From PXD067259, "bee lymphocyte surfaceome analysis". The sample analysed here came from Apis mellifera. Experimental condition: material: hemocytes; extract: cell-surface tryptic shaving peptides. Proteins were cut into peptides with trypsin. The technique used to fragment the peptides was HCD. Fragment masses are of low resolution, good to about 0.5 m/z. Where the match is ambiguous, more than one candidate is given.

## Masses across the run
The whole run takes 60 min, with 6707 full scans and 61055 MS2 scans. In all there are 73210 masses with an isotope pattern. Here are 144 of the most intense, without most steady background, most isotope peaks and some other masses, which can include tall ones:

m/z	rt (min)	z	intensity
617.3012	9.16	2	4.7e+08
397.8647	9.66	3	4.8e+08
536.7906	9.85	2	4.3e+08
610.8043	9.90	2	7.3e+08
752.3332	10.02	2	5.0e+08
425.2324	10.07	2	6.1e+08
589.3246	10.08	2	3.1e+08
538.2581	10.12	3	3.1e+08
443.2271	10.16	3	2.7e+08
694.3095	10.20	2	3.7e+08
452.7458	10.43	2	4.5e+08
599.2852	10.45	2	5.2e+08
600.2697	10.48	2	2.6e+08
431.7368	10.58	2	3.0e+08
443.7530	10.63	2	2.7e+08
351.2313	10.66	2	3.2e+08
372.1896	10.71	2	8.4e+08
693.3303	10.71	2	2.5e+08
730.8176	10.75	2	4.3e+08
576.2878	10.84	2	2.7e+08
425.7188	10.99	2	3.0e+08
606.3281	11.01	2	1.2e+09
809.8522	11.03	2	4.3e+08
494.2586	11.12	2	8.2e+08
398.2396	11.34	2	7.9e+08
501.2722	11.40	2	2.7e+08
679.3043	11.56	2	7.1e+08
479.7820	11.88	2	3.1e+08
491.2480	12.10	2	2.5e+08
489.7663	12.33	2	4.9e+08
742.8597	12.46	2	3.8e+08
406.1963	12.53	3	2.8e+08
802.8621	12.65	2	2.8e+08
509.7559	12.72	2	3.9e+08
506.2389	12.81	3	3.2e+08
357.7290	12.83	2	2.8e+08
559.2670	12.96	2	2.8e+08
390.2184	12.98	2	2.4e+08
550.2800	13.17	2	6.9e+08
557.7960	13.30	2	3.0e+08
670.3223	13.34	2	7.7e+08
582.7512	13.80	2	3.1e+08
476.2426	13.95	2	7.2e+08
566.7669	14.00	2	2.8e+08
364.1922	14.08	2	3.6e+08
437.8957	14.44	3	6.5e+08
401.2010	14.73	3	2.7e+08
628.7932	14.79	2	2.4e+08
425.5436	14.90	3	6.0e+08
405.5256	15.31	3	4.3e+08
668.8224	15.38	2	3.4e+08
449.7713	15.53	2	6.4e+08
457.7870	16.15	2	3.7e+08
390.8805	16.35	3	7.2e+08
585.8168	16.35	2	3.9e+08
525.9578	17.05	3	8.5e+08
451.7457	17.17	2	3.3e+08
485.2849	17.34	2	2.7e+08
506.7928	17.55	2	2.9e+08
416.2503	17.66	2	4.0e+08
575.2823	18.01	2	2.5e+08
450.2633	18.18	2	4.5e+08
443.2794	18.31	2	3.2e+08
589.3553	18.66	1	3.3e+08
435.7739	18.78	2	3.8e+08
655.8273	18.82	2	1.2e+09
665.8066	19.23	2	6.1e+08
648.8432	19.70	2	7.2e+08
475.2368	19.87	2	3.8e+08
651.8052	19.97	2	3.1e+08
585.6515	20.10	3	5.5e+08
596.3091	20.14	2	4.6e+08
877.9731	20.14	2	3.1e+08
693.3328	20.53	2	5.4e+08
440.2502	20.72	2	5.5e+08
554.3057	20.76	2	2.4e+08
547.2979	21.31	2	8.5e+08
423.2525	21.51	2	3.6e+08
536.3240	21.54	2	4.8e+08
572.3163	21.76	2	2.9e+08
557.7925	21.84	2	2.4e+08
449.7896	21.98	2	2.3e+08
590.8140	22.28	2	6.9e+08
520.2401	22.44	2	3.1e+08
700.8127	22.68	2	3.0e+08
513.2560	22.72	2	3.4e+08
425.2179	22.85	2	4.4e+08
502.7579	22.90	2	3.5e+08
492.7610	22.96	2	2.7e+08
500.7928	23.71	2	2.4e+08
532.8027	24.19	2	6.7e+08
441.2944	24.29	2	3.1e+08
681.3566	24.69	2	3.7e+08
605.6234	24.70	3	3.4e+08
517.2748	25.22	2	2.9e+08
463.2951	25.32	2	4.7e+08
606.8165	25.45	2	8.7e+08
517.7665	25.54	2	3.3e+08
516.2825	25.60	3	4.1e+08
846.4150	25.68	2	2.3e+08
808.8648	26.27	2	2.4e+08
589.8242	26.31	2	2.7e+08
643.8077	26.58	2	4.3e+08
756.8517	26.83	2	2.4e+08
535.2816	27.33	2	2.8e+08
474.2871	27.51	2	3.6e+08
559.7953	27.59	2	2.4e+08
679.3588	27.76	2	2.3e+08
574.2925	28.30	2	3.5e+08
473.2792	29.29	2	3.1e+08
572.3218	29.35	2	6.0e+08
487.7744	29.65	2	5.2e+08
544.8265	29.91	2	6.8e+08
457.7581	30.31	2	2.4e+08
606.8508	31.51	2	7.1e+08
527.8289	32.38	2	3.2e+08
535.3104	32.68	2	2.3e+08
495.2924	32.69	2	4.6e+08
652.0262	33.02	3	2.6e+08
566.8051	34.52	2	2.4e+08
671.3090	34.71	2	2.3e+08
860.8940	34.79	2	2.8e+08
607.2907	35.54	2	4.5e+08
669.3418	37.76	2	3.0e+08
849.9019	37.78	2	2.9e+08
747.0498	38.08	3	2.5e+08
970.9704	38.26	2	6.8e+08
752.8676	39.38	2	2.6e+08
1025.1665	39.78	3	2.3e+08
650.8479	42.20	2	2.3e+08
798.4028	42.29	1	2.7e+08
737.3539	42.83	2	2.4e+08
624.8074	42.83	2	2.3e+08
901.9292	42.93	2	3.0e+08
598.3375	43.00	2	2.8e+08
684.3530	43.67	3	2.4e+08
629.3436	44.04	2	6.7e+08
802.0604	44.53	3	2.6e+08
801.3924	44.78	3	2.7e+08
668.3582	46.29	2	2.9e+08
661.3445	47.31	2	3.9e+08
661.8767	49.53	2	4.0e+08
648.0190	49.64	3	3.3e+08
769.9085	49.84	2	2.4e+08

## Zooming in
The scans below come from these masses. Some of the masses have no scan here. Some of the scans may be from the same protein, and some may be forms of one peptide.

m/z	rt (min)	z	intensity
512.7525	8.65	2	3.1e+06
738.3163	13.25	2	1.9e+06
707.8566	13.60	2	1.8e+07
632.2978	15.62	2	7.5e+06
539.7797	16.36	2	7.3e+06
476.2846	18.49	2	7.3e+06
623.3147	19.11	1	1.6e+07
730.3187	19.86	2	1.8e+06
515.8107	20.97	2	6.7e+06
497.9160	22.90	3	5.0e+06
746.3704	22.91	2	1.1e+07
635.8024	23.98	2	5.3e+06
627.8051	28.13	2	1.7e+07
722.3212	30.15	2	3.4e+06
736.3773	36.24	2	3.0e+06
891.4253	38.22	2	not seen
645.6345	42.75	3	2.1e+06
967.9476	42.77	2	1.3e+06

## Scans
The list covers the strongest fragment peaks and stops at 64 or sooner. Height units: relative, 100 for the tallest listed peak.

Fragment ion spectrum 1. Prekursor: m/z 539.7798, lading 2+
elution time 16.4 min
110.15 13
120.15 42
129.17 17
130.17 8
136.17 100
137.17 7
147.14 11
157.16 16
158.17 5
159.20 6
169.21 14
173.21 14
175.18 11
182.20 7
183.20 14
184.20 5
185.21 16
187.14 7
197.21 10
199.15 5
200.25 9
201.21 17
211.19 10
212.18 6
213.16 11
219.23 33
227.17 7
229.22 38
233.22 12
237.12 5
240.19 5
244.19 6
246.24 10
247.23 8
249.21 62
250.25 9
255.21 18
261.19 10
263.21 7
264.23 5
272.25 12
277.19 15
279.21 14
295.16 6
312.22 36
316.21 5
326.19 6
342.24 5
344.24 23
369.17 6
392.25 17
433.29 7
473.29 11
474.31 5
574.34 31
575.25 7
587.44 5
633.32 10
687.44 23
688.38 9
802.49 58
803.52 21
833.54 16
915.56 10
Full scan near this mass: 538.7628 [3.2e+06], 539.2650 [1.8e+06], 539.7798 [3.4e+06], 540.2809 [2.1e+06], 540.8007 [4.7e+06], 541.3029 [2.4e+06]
Possible sequences:
#1 YLDITSNPR | secure, 99%
Protein: NADPH--cytochrome P450 reductase (LOC724870, A0A7M7H363)
Ion assignments:
175.18	y1 +R
272.25	y2 +P
473.29	y4 +SN
237.12	y4++
574.34	y5 +T
687.44	y6 +I
344.24	y6++
802.49	y7 +D
915.56	y8 +L
277.19	b2 +YL
392.25	b3 +D
157.16	y1-H2O
255.21	y2-NH3
369.17	y3-NH3
249.21	a2
575.25	y5 M+1
688.38	y6 M+1
803.52	y7 M+1

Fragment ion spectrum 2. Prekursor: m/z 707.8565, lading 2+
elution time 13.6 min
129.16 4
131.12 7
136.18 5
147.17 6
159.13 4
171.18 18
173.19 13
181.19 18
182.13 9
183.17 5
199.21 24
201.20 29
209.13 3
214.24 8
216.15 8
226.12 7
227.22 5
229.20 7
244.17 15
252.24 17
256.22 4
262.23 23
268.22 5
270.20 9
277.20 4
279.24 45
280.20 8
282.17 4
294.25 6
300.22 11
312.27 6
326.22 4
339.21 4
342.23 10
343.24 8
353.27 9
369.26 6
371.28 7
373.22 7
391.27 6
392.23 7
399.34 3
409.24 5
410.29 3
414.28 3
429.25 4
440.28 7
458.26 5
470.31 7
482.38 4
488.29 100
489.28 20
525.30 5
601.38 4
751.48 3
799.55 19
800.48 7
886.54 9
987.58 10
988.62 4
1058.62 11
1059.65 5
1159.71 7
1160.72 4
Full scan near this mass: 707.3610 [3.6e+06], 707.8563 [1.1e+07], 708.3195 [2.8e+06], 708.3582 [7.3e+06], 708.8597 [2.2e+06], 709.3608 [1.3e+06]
Possible sequences:
#1 SAPTATSPTIPEDK | secure, 99%
Protein: Tumor protein D53 homolog isoform X1 (726199, A0A7M7INA3)
Ion assignments:
147.17	y1 +K
262.23	y2 +D
391.27	y3 +E
488.29	y4 +P
601.38	y5 +I
799.55	y7 +PT
886.54	y8 +S
987.58	y9 +T
1058.62	y10 +A
1159.71	y11 +T
159.13	b2 +SA
256.22	b3 +P
129.16	y1-H2O
244.17	y2-H2O
373.22	y3-H2O
470.31	y4-H2O
339.21	b4-H2O
131.12	a2
489.28	y4 M+1
800.48	y7 M+1
988.62	y9 M+1
1059.65	y10 M+1
1160.72	y11 M+1

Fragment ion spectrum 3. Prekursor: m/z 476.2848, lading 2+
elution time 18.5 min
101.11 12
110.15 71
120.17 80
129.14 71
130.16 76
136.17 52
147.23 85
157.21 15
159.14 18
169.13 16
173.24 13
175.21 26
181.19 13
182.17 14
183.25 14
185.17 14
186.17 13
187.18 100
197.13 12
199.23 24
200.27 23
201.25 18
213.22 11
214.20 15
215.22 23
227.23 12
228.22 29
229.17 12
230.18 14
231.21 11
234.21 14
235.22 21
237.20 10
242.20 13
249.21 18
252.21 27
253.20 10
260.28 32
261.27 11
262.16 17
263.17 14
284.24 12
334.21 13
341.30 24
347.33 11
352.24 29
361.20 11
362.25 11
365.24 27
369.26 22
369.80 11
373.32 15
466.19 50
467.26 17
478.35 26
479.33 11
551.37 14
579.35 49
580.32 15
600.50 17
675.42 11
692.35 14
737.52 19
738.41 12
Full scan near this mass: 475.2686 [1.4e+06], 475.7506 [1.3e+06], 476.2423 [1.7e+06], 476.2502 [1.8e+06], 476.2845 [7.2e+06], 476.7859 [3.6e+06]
Possible sequences:
#1 DVHNILLK | secure, 99%
Protein: NADPH--cytochrome P450 reductase (LOC724870, A0A7M7H363)
Ion assignments:
147.23	y1 +K
260.28	y2 +L
373.32	y3 +L
600.50	y5 +NI
737.52	y6 +H
369.26	y6++
215.22	b2 +DV
352.24	b3 +H
466.19	b4 +N
579.35	b5 +I
692.35	b6 +L
129.14	y1-H2O
130.16	y1-NH3
242.20	y2-H2O
197.13	b2-H2O
334.21	b3-H2O
675.42	b6-NH3
187.18	a2
110.15	imm. H
580.32	b5 M+1

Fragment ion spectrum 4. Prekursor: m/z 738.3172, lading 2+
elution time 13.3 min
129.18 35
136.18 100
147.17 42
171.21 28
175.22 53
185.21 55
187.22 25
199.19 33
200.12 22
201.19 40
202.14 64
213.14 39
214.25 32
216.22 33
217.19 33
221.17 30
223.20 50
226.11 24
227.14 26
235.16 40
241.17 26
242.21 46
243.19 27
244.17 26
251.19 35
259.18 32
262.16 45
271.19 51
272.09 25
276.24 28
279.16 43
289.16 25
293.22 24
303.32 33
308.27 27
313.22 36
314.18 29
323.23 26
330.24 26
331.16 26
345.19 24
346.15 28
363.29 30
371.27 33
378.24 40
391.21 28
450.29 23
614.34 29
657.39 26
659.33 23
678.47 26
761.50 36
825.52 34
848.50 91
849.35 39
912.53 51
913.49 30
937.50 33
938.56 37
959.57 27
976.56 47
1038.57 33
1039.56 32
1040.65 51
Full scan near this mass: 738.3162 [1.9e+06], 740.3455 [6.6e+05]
Possible sequences:
#1 SNSM(ox)QSFNEM(ox)LR | probable, 90%
Protein: Tumor protein D53 homolog isoform X1 (726199, A0A7M7INA3)
Ion assignments:
175.22	y1 +R
678.47	y5
825.52	y6 +F
912.53	y7 +S
1040.65	y8 +Q
202.14	b2 +SN
289.16	b3 +S
271.19	b3-H2O
913.49	y7 M+1

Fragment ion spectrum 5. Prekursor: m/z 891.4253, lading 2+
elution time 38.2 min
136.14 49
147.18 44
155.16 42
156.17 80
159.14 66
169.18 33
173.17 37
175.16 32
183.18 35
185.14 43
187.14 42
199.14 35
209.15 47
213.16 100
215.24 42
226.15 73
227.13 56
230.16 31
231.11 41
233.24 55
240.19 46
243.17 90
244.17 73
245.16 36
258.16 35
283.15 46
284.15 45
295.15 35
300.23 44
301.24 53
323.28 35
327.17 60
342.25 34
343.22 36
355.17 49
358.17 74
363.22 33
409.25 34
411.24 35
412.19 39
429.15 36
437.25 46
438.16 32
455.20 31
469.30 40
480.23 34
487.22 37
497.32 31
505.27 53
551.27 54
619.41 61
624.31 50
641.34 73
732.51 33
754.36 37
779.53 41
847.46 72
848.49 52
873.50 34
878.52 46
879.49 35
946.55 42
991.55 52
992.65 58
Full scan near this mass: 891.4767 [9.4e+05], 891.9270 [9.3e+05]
Possible sequences:
#1 NKDELWEIIGEQNGH | secure, 99%
Protein: NADPH--cytochrome P450 reductase (LOC724870, A0A7M7H363)
Ion assignments:
156.17	y1 +H
213.16	y2 +G
327.17	y3 +N
455.20	y4 +Q
641.34	y6 +GE
754.36	y7 +I
243.17	b2 +NK
358.17	b3 +D
487.22	b4 +E
437.25	y4-H2O
226.15	b2-NH3
215.24	a2
159.14	imm. W

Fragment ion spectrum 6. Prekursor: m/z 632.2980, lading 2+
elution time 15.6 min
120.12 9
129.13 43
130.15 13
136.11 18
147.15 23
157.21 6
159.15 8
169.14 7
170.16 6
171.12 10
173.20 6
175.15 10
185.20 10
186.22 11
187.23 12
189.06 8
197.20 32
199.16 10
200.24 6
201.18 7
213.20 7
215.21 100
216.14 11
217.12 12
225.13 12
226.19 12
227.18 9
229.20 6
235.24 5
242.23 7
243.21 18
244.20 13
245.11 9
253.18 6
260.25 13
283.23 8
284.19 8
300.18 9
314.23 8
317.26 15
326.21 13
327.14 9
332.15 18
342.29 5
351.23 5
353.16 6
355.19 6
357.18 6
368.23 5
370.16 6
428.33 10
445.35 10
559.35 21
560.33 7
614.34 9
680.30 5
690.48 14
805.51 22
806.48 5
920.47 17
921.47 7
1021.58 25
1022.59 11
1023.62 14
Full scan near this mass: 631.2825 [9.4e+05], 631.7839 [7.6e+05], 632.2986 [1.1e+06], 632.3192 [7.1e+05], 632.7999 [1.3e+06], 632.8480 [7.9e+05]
Possible sequences:
#1 EITDDMNQGLK | secure, 99%
Protein: Tumor protein D53 homolog isoform X1 (726199, A0A7M7INA3)
Ion assignments:
147.15	y1 +K
260.25	y2 +L
317.26	y3 +G
445.35	y4 +Q
559.35	y5 +N
690.48	y6 +M
805.51	y7 +D
920.47	y8 +D
1021.58	y9 +T
243.21	b2 +EI
129.13	y1-H2O
242.23	y2-H2O
300.18	y3-NH3
428.33	y4-NH3
225.13	b2-H2O
326.21	b3-H2O
215.21	a2
560.33	y5 M+1
806.48	y7 M+1
921.47	y8 M+1
1022.59	y9 M+1

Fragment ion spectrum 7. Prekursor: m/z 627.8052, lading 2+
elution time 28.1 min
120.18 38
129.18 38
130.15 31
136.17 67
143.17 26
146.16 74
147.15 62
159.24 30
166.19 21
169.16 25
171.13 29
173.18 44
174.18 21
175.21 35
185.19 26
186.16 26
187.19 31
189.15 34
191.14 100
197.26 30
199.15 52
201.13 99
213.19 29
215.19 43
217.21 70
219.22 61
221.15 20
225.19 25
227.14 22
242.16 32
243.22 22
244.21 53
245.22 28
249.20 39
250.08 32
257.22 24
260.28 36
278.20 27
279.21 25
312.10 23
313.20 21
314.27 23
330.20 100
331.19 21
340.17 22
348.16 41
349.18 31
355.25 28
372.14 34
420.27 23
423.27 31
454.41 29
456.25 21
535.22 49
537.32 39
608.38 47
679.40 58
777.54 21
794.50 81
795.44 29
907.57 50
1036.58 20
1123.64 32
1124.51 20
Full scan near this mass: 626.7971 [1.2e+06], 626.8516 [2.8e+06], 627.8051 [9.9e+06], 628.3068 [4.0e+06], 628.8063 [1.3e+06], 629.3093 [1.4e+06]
Possible sequences:
#1 MSELDAANYIK | secure, 99%
Protein: NADPH--cytochrome P450 reductase (LOC724870, A0A7M7H363)
Ion assignments:
260.28	y2 +IK
423.27	y3 +Y
537.32	y4 +N
608.38	y5 +A
679.40	y6 +A
340.17	y6++
794.50	y7 +D
907.57	y8 +L
454.41	y8++
1036.58	y9 +E
1123.64	y10 +S
219.22	b2 +MS
348.16	b3 +E
129.18	y1-H2O
242.16	y2-H2O
201.13	b2-H2O
330.20	b3-H2O
191.14	a2
136.17	imm. Y
795.44	y7 M+1
1124.51	y10 M+1

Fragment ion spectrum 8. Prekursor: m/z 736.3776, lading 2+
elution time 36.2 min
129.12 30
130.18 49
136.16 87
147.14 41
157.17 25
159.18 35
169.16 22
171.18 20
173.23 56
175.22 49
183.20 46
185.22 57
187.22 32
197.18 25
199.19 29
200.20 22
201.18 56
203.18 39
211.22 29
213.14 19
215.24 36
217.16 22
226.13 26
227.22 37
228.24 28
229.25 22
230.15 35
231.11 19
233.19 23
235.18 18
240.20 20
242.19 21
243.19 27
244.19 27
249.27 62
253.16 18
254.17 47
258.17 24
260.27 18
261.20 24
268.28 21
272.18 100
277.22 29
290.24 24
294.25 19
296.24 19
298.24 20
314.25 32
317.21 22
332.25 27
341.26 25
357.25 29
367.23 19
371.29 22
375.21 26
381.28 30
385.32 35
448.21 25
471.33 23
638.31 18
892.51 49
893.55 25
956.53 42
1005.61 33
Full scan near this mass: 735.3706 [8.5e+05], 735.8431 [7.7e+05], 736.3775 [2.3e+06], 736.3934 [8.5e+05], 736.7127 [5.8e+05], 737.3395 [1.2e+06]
Possible sequences:
#1 TTSILGGFGSGLSM(ox)K | secure, 99%
Protein: Tumor protein D53 homolog isoform X1 (726199, A0A7M7INA3)
Ion assignments:
147.14	y1 +K
294.25	y2 +M(ox)
381.28	y3 +S
638.31	y6 +SGL
956.53	y10
203.18	b2 +TT
290.24	b3 +S
129.12	y1-H2O
277.22	y2-NH3
185.22	b2-H2O
272.18	b3-H2O
385.32	b4-H2O
175.22	a2
375.21	a4

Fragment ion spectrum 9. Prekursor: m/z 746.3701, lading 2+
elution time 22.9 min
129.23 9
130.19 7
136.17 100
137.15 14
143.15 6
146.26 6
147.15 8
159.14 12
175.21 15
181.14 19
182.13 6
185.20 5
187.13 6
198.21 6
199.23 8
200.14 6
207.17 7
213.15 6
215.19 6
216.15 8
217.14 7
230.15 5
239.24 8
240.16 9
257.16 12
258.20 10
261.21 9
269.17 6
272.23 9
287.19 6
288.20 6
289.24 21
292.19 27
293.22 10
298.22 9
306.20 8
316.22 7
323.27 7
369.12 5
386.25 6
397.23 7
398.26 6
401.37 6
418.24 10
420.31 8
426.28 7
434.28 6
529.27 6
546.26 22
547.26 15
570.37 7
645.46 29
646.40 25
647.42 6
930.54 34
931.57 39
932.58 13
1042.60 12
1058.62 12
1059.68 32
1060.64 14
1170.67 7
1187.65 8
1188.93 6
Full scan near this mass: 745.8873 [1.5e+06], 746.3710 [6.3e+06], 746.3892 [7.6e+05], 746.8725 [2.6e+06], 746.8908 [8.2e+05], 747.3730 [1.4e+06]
Possible sequences:
#1 AAYQQWVVQENR | secure, 99%
Protein: NADPH--cytochrome P450 reductase (LOC724870, A0A7M7H363)
Ion assignments:
175.21	y1 +R
289.24	y2 +N
418.24	y3 +E
546.26	y4 +Q
645.46	y5 +V
930.54	y7 +WV
1058.62	y8 +Q
143.15	b2 +AA
306.20	b3 +Y
434.28	b4 +Q
272.23	y2-NH3
529.27	y4-NH3
136.17	imm. Y
159.14	imm. W

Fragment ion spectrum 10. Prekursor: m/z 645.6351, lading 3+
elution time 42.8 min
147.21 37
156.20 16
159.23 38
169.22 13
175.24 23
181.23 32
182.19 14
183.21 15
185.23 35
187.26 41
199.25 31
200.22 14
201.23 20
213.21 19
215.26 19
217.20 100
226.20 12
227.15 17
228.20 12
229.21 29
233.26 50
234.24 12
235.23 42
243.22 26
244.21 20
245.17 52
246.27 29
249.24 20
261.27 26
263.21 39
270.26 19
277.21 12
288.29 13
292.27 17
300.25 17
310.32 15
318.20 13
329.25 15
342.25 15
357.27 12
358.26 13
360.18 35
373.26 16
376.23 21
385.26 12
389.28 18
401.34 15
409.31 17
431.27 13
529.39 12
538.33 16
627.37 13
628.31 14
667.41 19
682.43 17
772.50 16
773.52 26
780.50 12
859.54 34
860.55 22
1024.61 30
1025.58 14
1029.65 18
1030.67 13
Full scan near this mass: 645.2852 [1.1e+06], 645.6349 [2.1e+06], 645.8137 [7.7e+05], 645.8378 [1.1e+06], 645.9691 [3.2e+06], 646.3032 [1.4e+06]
Possible sequences:
#1 DEDFLYKDELEEYVK | secure, 99%
Protein: NADPH--cytochrome P450 reductase (LOC724870, A0A7M7H363)
Ion assignments:
147.21	y1 +K
246.27	y2 +V
409.31	y3 +Y
538.33	y4 +E
667.41	y5 +E
780.50	y6 +L
1024.61	y8 +DE
245.17	b2 +DE
360.18	b3 +D
229.21	y2-NH3
227.15	b2-H2O
217.20	a2
1025.58	y8 M+1

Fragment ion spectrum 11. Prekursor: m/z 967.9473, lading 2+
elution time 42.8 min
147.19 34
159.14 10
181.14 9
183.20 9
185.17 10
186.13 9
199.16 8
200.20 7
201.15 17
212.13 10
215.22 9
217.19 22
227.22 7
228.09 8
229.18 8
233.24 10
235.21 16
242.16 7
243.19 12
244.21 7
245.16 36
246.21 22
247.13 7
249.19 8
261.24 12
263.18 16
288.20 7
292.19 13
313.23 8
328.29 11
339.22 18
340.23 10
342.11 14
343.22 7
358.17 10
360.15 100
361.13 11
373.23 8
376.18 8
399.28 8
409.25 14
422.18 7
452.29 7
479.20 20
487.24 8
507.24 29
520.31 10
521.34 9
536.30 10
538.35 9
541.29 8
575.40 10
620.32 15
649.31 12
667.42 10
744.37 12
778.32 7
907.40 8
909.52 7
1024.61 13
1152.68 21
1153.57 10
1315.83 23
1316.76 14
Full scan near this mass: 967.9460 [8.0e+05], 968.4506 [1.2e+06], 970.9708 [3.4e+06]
The same neutral mass as scan 10, in a different charge state and at about the same time. The peaks in common include scan 10's b2, b3, y1, y2, y3, y4, y5 and y8.
Possible sequences:
#1 DEDFLYKDELEEYVK | secure, 99%
Protein: NADPH--cytochrome P450 reductase (LOC724870, A0A7M7H363)
Ion assignments:
147.19	y1 +K
246.21	y2 +V
409.25	y3 +Y
538.35	y4 +E
667.42	y5 +E
909.52	y7 +EL
1024.61	y8 +D
1152.68	y9 +K
1315.83	y10 +Y
245.16	b2 +DE
360.15	b3 +D
507.24	b4 +F
620.32	b5 +L
229.18	y2-NH3
520.31	y4-H2O
227.22	b2-H2O
342.11	b3-H2O
217.19	a2
479.20	a4
649.31	y5-H2O or y10-H2O++
361.13	b3 M+1
1153.57	y9 M+1
1316.76	y10 M+1

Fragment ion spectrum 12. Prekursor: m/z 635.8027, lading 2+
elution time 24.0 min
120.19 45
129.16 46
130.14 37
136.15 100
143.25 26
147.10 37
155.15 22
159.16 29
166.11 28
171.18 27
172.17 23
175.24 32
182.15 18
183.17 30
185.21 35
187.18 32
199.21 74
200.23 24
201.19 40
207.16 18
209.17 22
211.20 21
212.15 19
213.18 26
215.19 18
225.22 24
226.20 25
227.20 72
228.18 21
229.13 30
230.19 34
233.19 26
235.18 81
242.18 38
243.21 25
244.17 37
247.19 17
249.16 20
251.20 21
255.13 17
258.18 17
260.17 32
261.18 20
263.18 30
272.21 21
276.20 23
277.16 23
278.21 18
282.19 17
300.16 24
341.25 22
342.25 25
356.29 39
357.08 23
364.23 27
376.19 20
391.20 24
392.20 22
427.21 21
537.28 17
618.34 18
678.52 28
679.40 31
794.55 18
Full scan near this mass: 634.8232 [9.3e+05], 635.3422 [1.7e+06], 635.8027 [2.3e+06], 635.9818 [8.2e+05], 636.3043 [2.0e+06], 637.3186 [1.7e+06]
Against scan 7, the neutral mass is about 15.99 Da heavier. Shared peaks include that scan's y2, y4, y6 and y7. Shifted by that mass: that scan's b2 to 235.18, b3 to 364.23.
Possible sequences:
#1 M(ox)SELDAANYIK | secure, 99%
Protein: NADPH--cytochrome P450 reductase (LOC724870, A0A7M7H363)
Ion assignments:
147.10	y1 +K
260.17	y2 +I
537.28	y4 +NY
679.40	y6 +AA
794.55	y7 +D
235.18	b2 +M(ox)S
364.23	b3 +E
129.16	y1-H2O
242.18	y2-H2O
120.19	a1
207.16	a2
136.15	imm. Y

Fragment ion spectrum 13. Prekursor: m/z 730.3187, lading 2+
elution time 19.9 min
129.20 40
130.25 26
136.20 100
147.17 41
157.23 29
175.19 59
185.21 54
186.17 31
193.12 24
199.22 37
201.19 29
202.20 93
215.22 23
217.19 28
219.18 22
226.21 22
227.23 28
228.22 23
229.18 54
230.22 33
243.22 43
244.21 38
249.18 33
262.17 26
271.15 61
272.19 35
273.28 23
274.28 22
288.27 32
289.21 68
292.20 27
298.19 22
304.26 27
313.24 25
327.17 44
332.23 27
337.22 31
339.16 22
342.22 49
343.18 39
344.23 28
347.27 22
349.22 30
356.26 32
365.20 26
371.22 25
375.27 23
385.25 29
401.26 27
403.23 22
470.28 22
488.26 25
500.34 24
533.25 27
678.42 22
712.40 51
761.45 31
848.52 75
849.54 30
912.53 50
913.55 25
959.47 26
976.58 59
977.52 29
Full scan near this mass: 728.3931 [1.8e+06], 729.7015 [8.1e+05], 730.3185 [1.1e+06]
Compared with scan 4, this peptide measures about 16.00 Da lighter. The peaks in common include that scan's b2, b3, y1, y5 and y7.
Possible sequences:
#1 SNSMQSFNEM(ox)LR | secure, 99%
Protein: Tumor protein D53 homolog isoform X1 (726199, A0A7M7INA3)
Ion assignments:
175.19	y1 +R
288.27	y2 +L
678.42	y5 +NEM(ox)
912.53	y7 +SF
202.20	b2 +SN
289.21	b3 +S
157.23	y1-H2O
271.15	b3-H2O
403.23	b4-NH3
913.55	y7 M+1

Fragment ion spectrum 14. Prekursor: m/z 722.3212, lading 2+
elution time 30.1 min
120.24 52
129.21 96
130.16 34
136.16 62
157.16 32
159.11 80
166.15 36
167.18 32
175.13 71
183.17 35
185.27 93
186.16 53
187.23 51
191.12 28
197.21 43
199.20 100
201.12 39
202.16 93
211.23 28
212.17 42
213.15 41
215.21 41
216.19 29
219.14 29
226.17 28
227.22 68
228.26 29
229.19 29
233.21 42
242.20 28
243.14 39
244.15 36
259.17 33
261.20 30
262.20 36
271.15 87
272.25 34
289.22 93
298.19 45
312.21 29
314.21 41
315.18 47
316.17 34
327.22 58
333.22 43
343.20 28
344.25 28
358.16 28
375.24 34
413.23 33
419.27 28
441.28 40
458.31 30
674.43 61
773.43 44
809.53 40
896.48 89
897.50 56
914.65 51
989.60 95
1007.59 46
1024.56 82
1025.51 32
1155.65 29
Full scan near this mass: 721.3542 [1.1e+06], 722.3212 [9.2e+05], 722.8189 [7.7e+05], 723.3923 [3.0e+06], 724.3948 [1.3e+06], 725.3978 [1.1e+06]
Relative to scan 13, this peptide measures about 16.00 Da lighter. Recurring here: that scan's b2, b3 and y1. Shifted by that mass: scan 13's y7 to 896.48.
Possible sequences:
#1 SNSMQSFNEMLR | secure, 99%
Protein: Tumor protein D53 homolog isoform X1 (726199, A0A7M7INA3)
Ion assignments:
175.13	y1 +R
419.27	y3 +ML
809.53	y6 +FNE
896.48	y7 +S
1024.56	y8 +Q
1155.65	y9 +M
202.16	b2 +SN
289.22	b3 +S
157.16	y1-H2O
271.15	b3-H2O
261.20	a3
120.24	imm. F
897.50	y7 M+1

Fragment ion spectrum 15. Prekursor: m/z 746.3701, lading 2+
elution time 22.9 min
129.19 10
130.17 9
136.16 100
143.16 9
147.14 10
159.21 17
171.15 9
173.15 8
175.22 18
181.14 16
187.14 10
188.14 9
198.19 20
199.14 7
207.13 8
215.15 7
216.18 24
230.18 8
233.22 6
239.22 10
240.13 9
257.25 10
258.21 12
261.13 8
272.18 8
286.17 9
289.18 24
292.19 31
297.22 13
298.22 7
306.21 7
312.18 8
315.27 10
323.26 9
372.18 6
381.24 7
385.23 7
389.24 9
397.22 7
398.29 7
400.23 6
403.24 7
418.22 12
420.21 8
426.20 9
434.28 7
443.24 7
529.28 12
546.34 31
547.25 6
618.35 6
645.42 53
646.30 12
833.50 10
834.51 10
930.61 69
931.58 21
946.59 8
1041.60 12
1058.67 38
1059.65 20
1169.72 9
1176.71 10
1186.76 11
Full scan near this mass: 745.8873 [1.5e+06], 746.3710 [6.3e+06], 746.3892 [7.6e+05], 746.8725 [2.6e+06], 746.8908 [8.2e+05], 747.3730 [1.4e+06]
The same precursor as scan 9 and at about the same time. Recurring here: that scan's b4, y1, y2, y3, y4, y5, y7 and y8.
Possible sequences:
#1 AAYQQWVVQENR | secure, 99%
Protein: NADPH--cytochrome P450 reductase (LOC724870, A0A7M7H363)
Ion assignments:
175.22	y1 +R
289.18	y2 +N
418.22	y3 +E
546.34	y4 +Q
645.42	y5 +V
930.61	y7 +WV
1058.67	y8 +Q
1186.76	y9 +Q
143.16	b2 +AA
306.21	b3 +Y
434.28	b4 +Q
946.59	b8
272.18	y2-NH3
400.23	y3-H2O
529.28	y4-NH3
1041.60	y8-NH3
136.16	imm. Y
159.21	imm. W
547.25	y4 M+1
646.30	y5 M+1
931.58	y7 M+1
1059.65	y8 M+1

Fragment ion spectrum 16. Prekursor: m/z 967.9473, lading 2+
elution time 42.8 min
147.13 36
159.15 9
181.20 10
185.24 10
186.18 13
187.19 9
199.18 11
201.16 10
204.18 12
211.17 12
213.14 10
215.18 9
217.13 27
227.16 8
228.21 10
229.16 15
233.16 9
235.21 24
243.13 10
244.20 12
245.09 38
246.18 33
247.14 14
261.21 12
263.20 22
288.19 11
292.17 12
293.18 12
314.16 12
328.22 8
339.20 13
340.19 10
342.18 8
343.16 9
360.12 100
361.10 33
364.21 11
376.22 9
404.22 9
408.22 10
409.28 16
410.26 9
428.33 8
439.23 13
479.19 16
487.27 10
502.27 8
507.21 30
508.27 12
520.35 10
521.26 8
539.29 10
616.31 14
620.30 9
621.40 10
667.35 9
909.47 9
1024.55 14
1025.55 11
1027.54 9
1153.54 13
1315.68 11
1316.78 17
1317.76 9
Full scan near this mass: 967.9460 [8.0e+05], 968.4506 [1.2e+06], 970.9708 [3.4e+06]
The same precursor as scan 11 and at about the same time. Shared peaks include that scan's b4, b5, y1, y3, y5, y7, y8 and y10.
Possible sequences:
#1 DEDFLYKDELEEYVK | secure, 99%
Protein: NADPH--cytochrome P450 reductase (LOC724870, A0A7M7H363)
Ion assignments:
147.13	y1 +K
409.28	y3 +YV
667.35	y5 +EE
909.47	y7 +EL
1024.55	y8 +D
1315.68	y10 +YK
245.09	b2 +DE
360.12	b3 +D
507.21	b4 +F
620.30	b5 +L
228.21	y2-H2O
229.16	y2-NH3
227.16	b2-H2O
342.18	b3-H2O
217.13	a2
479.19	a4
361.10	b3 M+1
508.27	b4 M+1
1025.55	y8 M+1

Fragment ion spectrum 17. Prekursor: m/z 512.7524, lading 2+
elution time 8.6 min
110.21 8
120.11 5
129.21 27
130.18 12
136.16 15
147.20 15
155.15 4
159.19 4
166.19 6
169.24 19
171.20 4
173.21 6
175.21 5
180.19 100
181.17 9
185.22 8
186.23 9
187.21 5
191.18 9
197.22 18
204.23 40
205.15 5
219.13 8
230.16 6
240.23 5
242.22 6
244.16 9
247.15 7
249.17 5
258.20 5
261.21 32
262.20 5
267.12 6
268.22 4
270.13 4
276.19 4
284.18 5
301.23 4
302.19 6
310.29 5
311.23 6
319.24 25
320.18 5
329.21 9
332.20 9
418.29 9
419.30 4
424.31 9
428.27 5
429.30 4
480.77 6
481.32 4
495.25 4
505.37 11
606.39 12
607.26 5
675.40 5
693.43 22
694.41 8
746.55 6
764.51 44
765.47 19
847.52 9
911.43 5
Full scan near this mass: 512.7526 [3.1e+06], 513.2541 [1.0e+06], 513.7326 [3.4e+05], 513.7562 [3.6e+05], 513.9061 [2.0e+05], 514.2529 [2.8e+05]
Possible sequences:
#1 LM(ox)ASTSVDGK | secure, 99%
Protein: NADPH--cytochrome P450 reductase (LOC724870, A0A7M7H363)
Ion assignments:
147.20	y1 +K
204.23	y2 +G
319.24	y3 +D
418.29	y4 +V
505.37	y5 +S
606.39	y6 +T
693.43	y7 +S
764.51	y8 +A
911.43	y9 +M(ox)
261.21	b2 +LM(ox)
332.20	b3 +A
419.30	b4 +S
129.21	y1-H2O
186.23	y2-H2O
301.23	y3-H2O
302.19	y3-NH3
675.40	y7-H2O
244.16	b2-NH3 or y5-H2O++
694.41	y7 M+1
765.47	y8 M+1

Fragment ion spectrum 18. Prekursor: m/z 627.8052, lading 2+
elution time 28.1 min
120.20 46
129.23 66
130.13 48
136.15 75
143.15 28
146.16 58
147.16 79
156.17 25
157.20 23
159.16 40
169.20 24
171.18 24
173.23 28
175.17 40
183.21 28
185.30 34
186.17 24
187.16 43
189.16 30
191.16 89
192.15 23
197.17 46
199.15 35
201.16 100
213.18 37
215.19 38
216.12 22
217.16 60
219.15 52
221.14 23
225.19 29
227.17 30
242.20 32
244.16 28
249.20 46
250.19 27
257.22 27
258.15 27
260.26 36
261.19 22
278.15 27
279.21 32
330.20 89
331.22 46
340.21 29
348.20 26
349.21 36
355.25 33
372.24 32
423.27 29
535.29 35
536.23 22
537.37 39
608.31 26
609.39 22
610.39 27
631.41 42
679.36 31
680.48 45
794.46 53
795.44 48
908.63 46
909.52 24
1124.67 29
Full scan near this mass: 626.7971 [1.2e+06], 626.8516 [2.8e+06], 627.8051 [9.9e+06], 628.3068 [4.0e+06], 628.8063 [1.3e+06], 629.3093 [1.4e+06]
Same precursor as scan 7 and at about the same time. The peaks in common include scan 7's b3, y2, y3, y4, y5, y6, y6++ and y7.
Possible sequences:
#1 MSELDAANYIK | secure, 99%
Protein: NADPH--cytochrome P450 reductase (LOC724870, A0A7M7H363)
Ion assignments:
147.16	y1 +K
260.26	y2 +I
423.27	y3 +Y
537.37	y4 +N
608.31	y5 +A
679.36	y6 +A
340.21	y6++
794.46	y7 +D
219.15	b2 +MS
348.20	b3 +E
129.23	y1-H2O
242.20	y2-H2O
201.16	b2-H2O
330.20	b3-H2O
191.16	a2
136.15	imm. Y

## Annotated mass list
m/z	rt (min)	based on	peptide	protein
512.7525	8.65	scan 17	LM(ox)ASTSVDGK	NADPH--cytochrome P450 reductase (A0A7M7H363)
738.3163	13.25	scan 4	SNSM(ox)QSFNEM(ox)LR	Tumor protein D53 homolog isoform X1 (A0A7M7INA3)
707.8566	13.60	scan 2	SAPTATSPTIPEDK	Tumor protein D53 homolog isoform X1 (A0A7M7INA3)
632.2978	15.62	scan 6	EITDDMNQGLK	Tumor protein D53 homolog isoform X1 (A0A7M7INA3)
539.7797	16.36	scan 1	YLDITSNPR	NADPH--cytochrome P450 reductase (A0A7M7H363)
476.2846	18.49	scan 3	DVHNILLK	NADPH--cytochrome P450 reductase (A0A7M7H363)
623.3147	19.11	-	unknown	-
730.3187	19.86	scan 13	SNSMQSFNEM(ox)LR	Tumor protein D53 homolog isoform X1 (A0A7M7INA3)
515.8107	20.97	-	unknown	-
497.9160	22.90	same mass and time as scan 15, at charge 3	AAYQQWVVQENR	NADPH--cytochrome P450 reductase (A0A7M7H363)
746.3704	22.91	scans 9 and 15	AAYQQWVVQENR	NADPH--cytochrome P450 reductase (A0A7M7H363)
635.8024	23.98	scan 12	M(ox)SELDAANYIK	NADPH--cytochrome P450 reductase (A0A7M7H363)
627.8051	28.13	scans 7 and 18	MSELDAANYIK	NADPH--cytochrome P450 reductase (A0A7M7H363)
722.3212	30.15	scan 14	SNSMQSFNEMLR	Tumor protein D53 homolog isoform X1 (A0A7M7INA3)
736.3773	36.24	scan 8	TTSILGGFGSGLSM(ox)K	Tumor protein D53 homolog isoform X1 (A0A7M7INA3)
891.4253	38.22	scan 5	NKDELWEIIGEQNGH	NADPH--cytochrome P450 reductase (A0A7M7H363)
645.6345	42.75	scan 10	DEDFLYKDELEEYVK	NADPH--cytochrome P450 reductase (A0A7M7H363)
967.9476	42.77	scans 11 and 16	DEDFLYKDELEEYVK	NADPH--cytochrome P450 reductase (A0A7M7H363)

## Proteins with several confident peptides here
- Scans 1, 3, 5, 7, 9, 10, 11, 12, 15, 16, 17 and 18: 7 peptides of NADPH--cytochrome P450 reductase (LOC724870, A0A7M7H363). These scans cover residues 394-402, 424-445, 587-601, 628-642, 655-662 and 670-680 of its 694 residues.
- Scans 2, 4, 6, 8, 13 and 14: 4 peptides of Tumor protein D53 homolog isoform X1 (726199, A0A7M7INA3). These scans cover residues 235-245, 287-301, 334-345 and 352-365 of its 368 residues.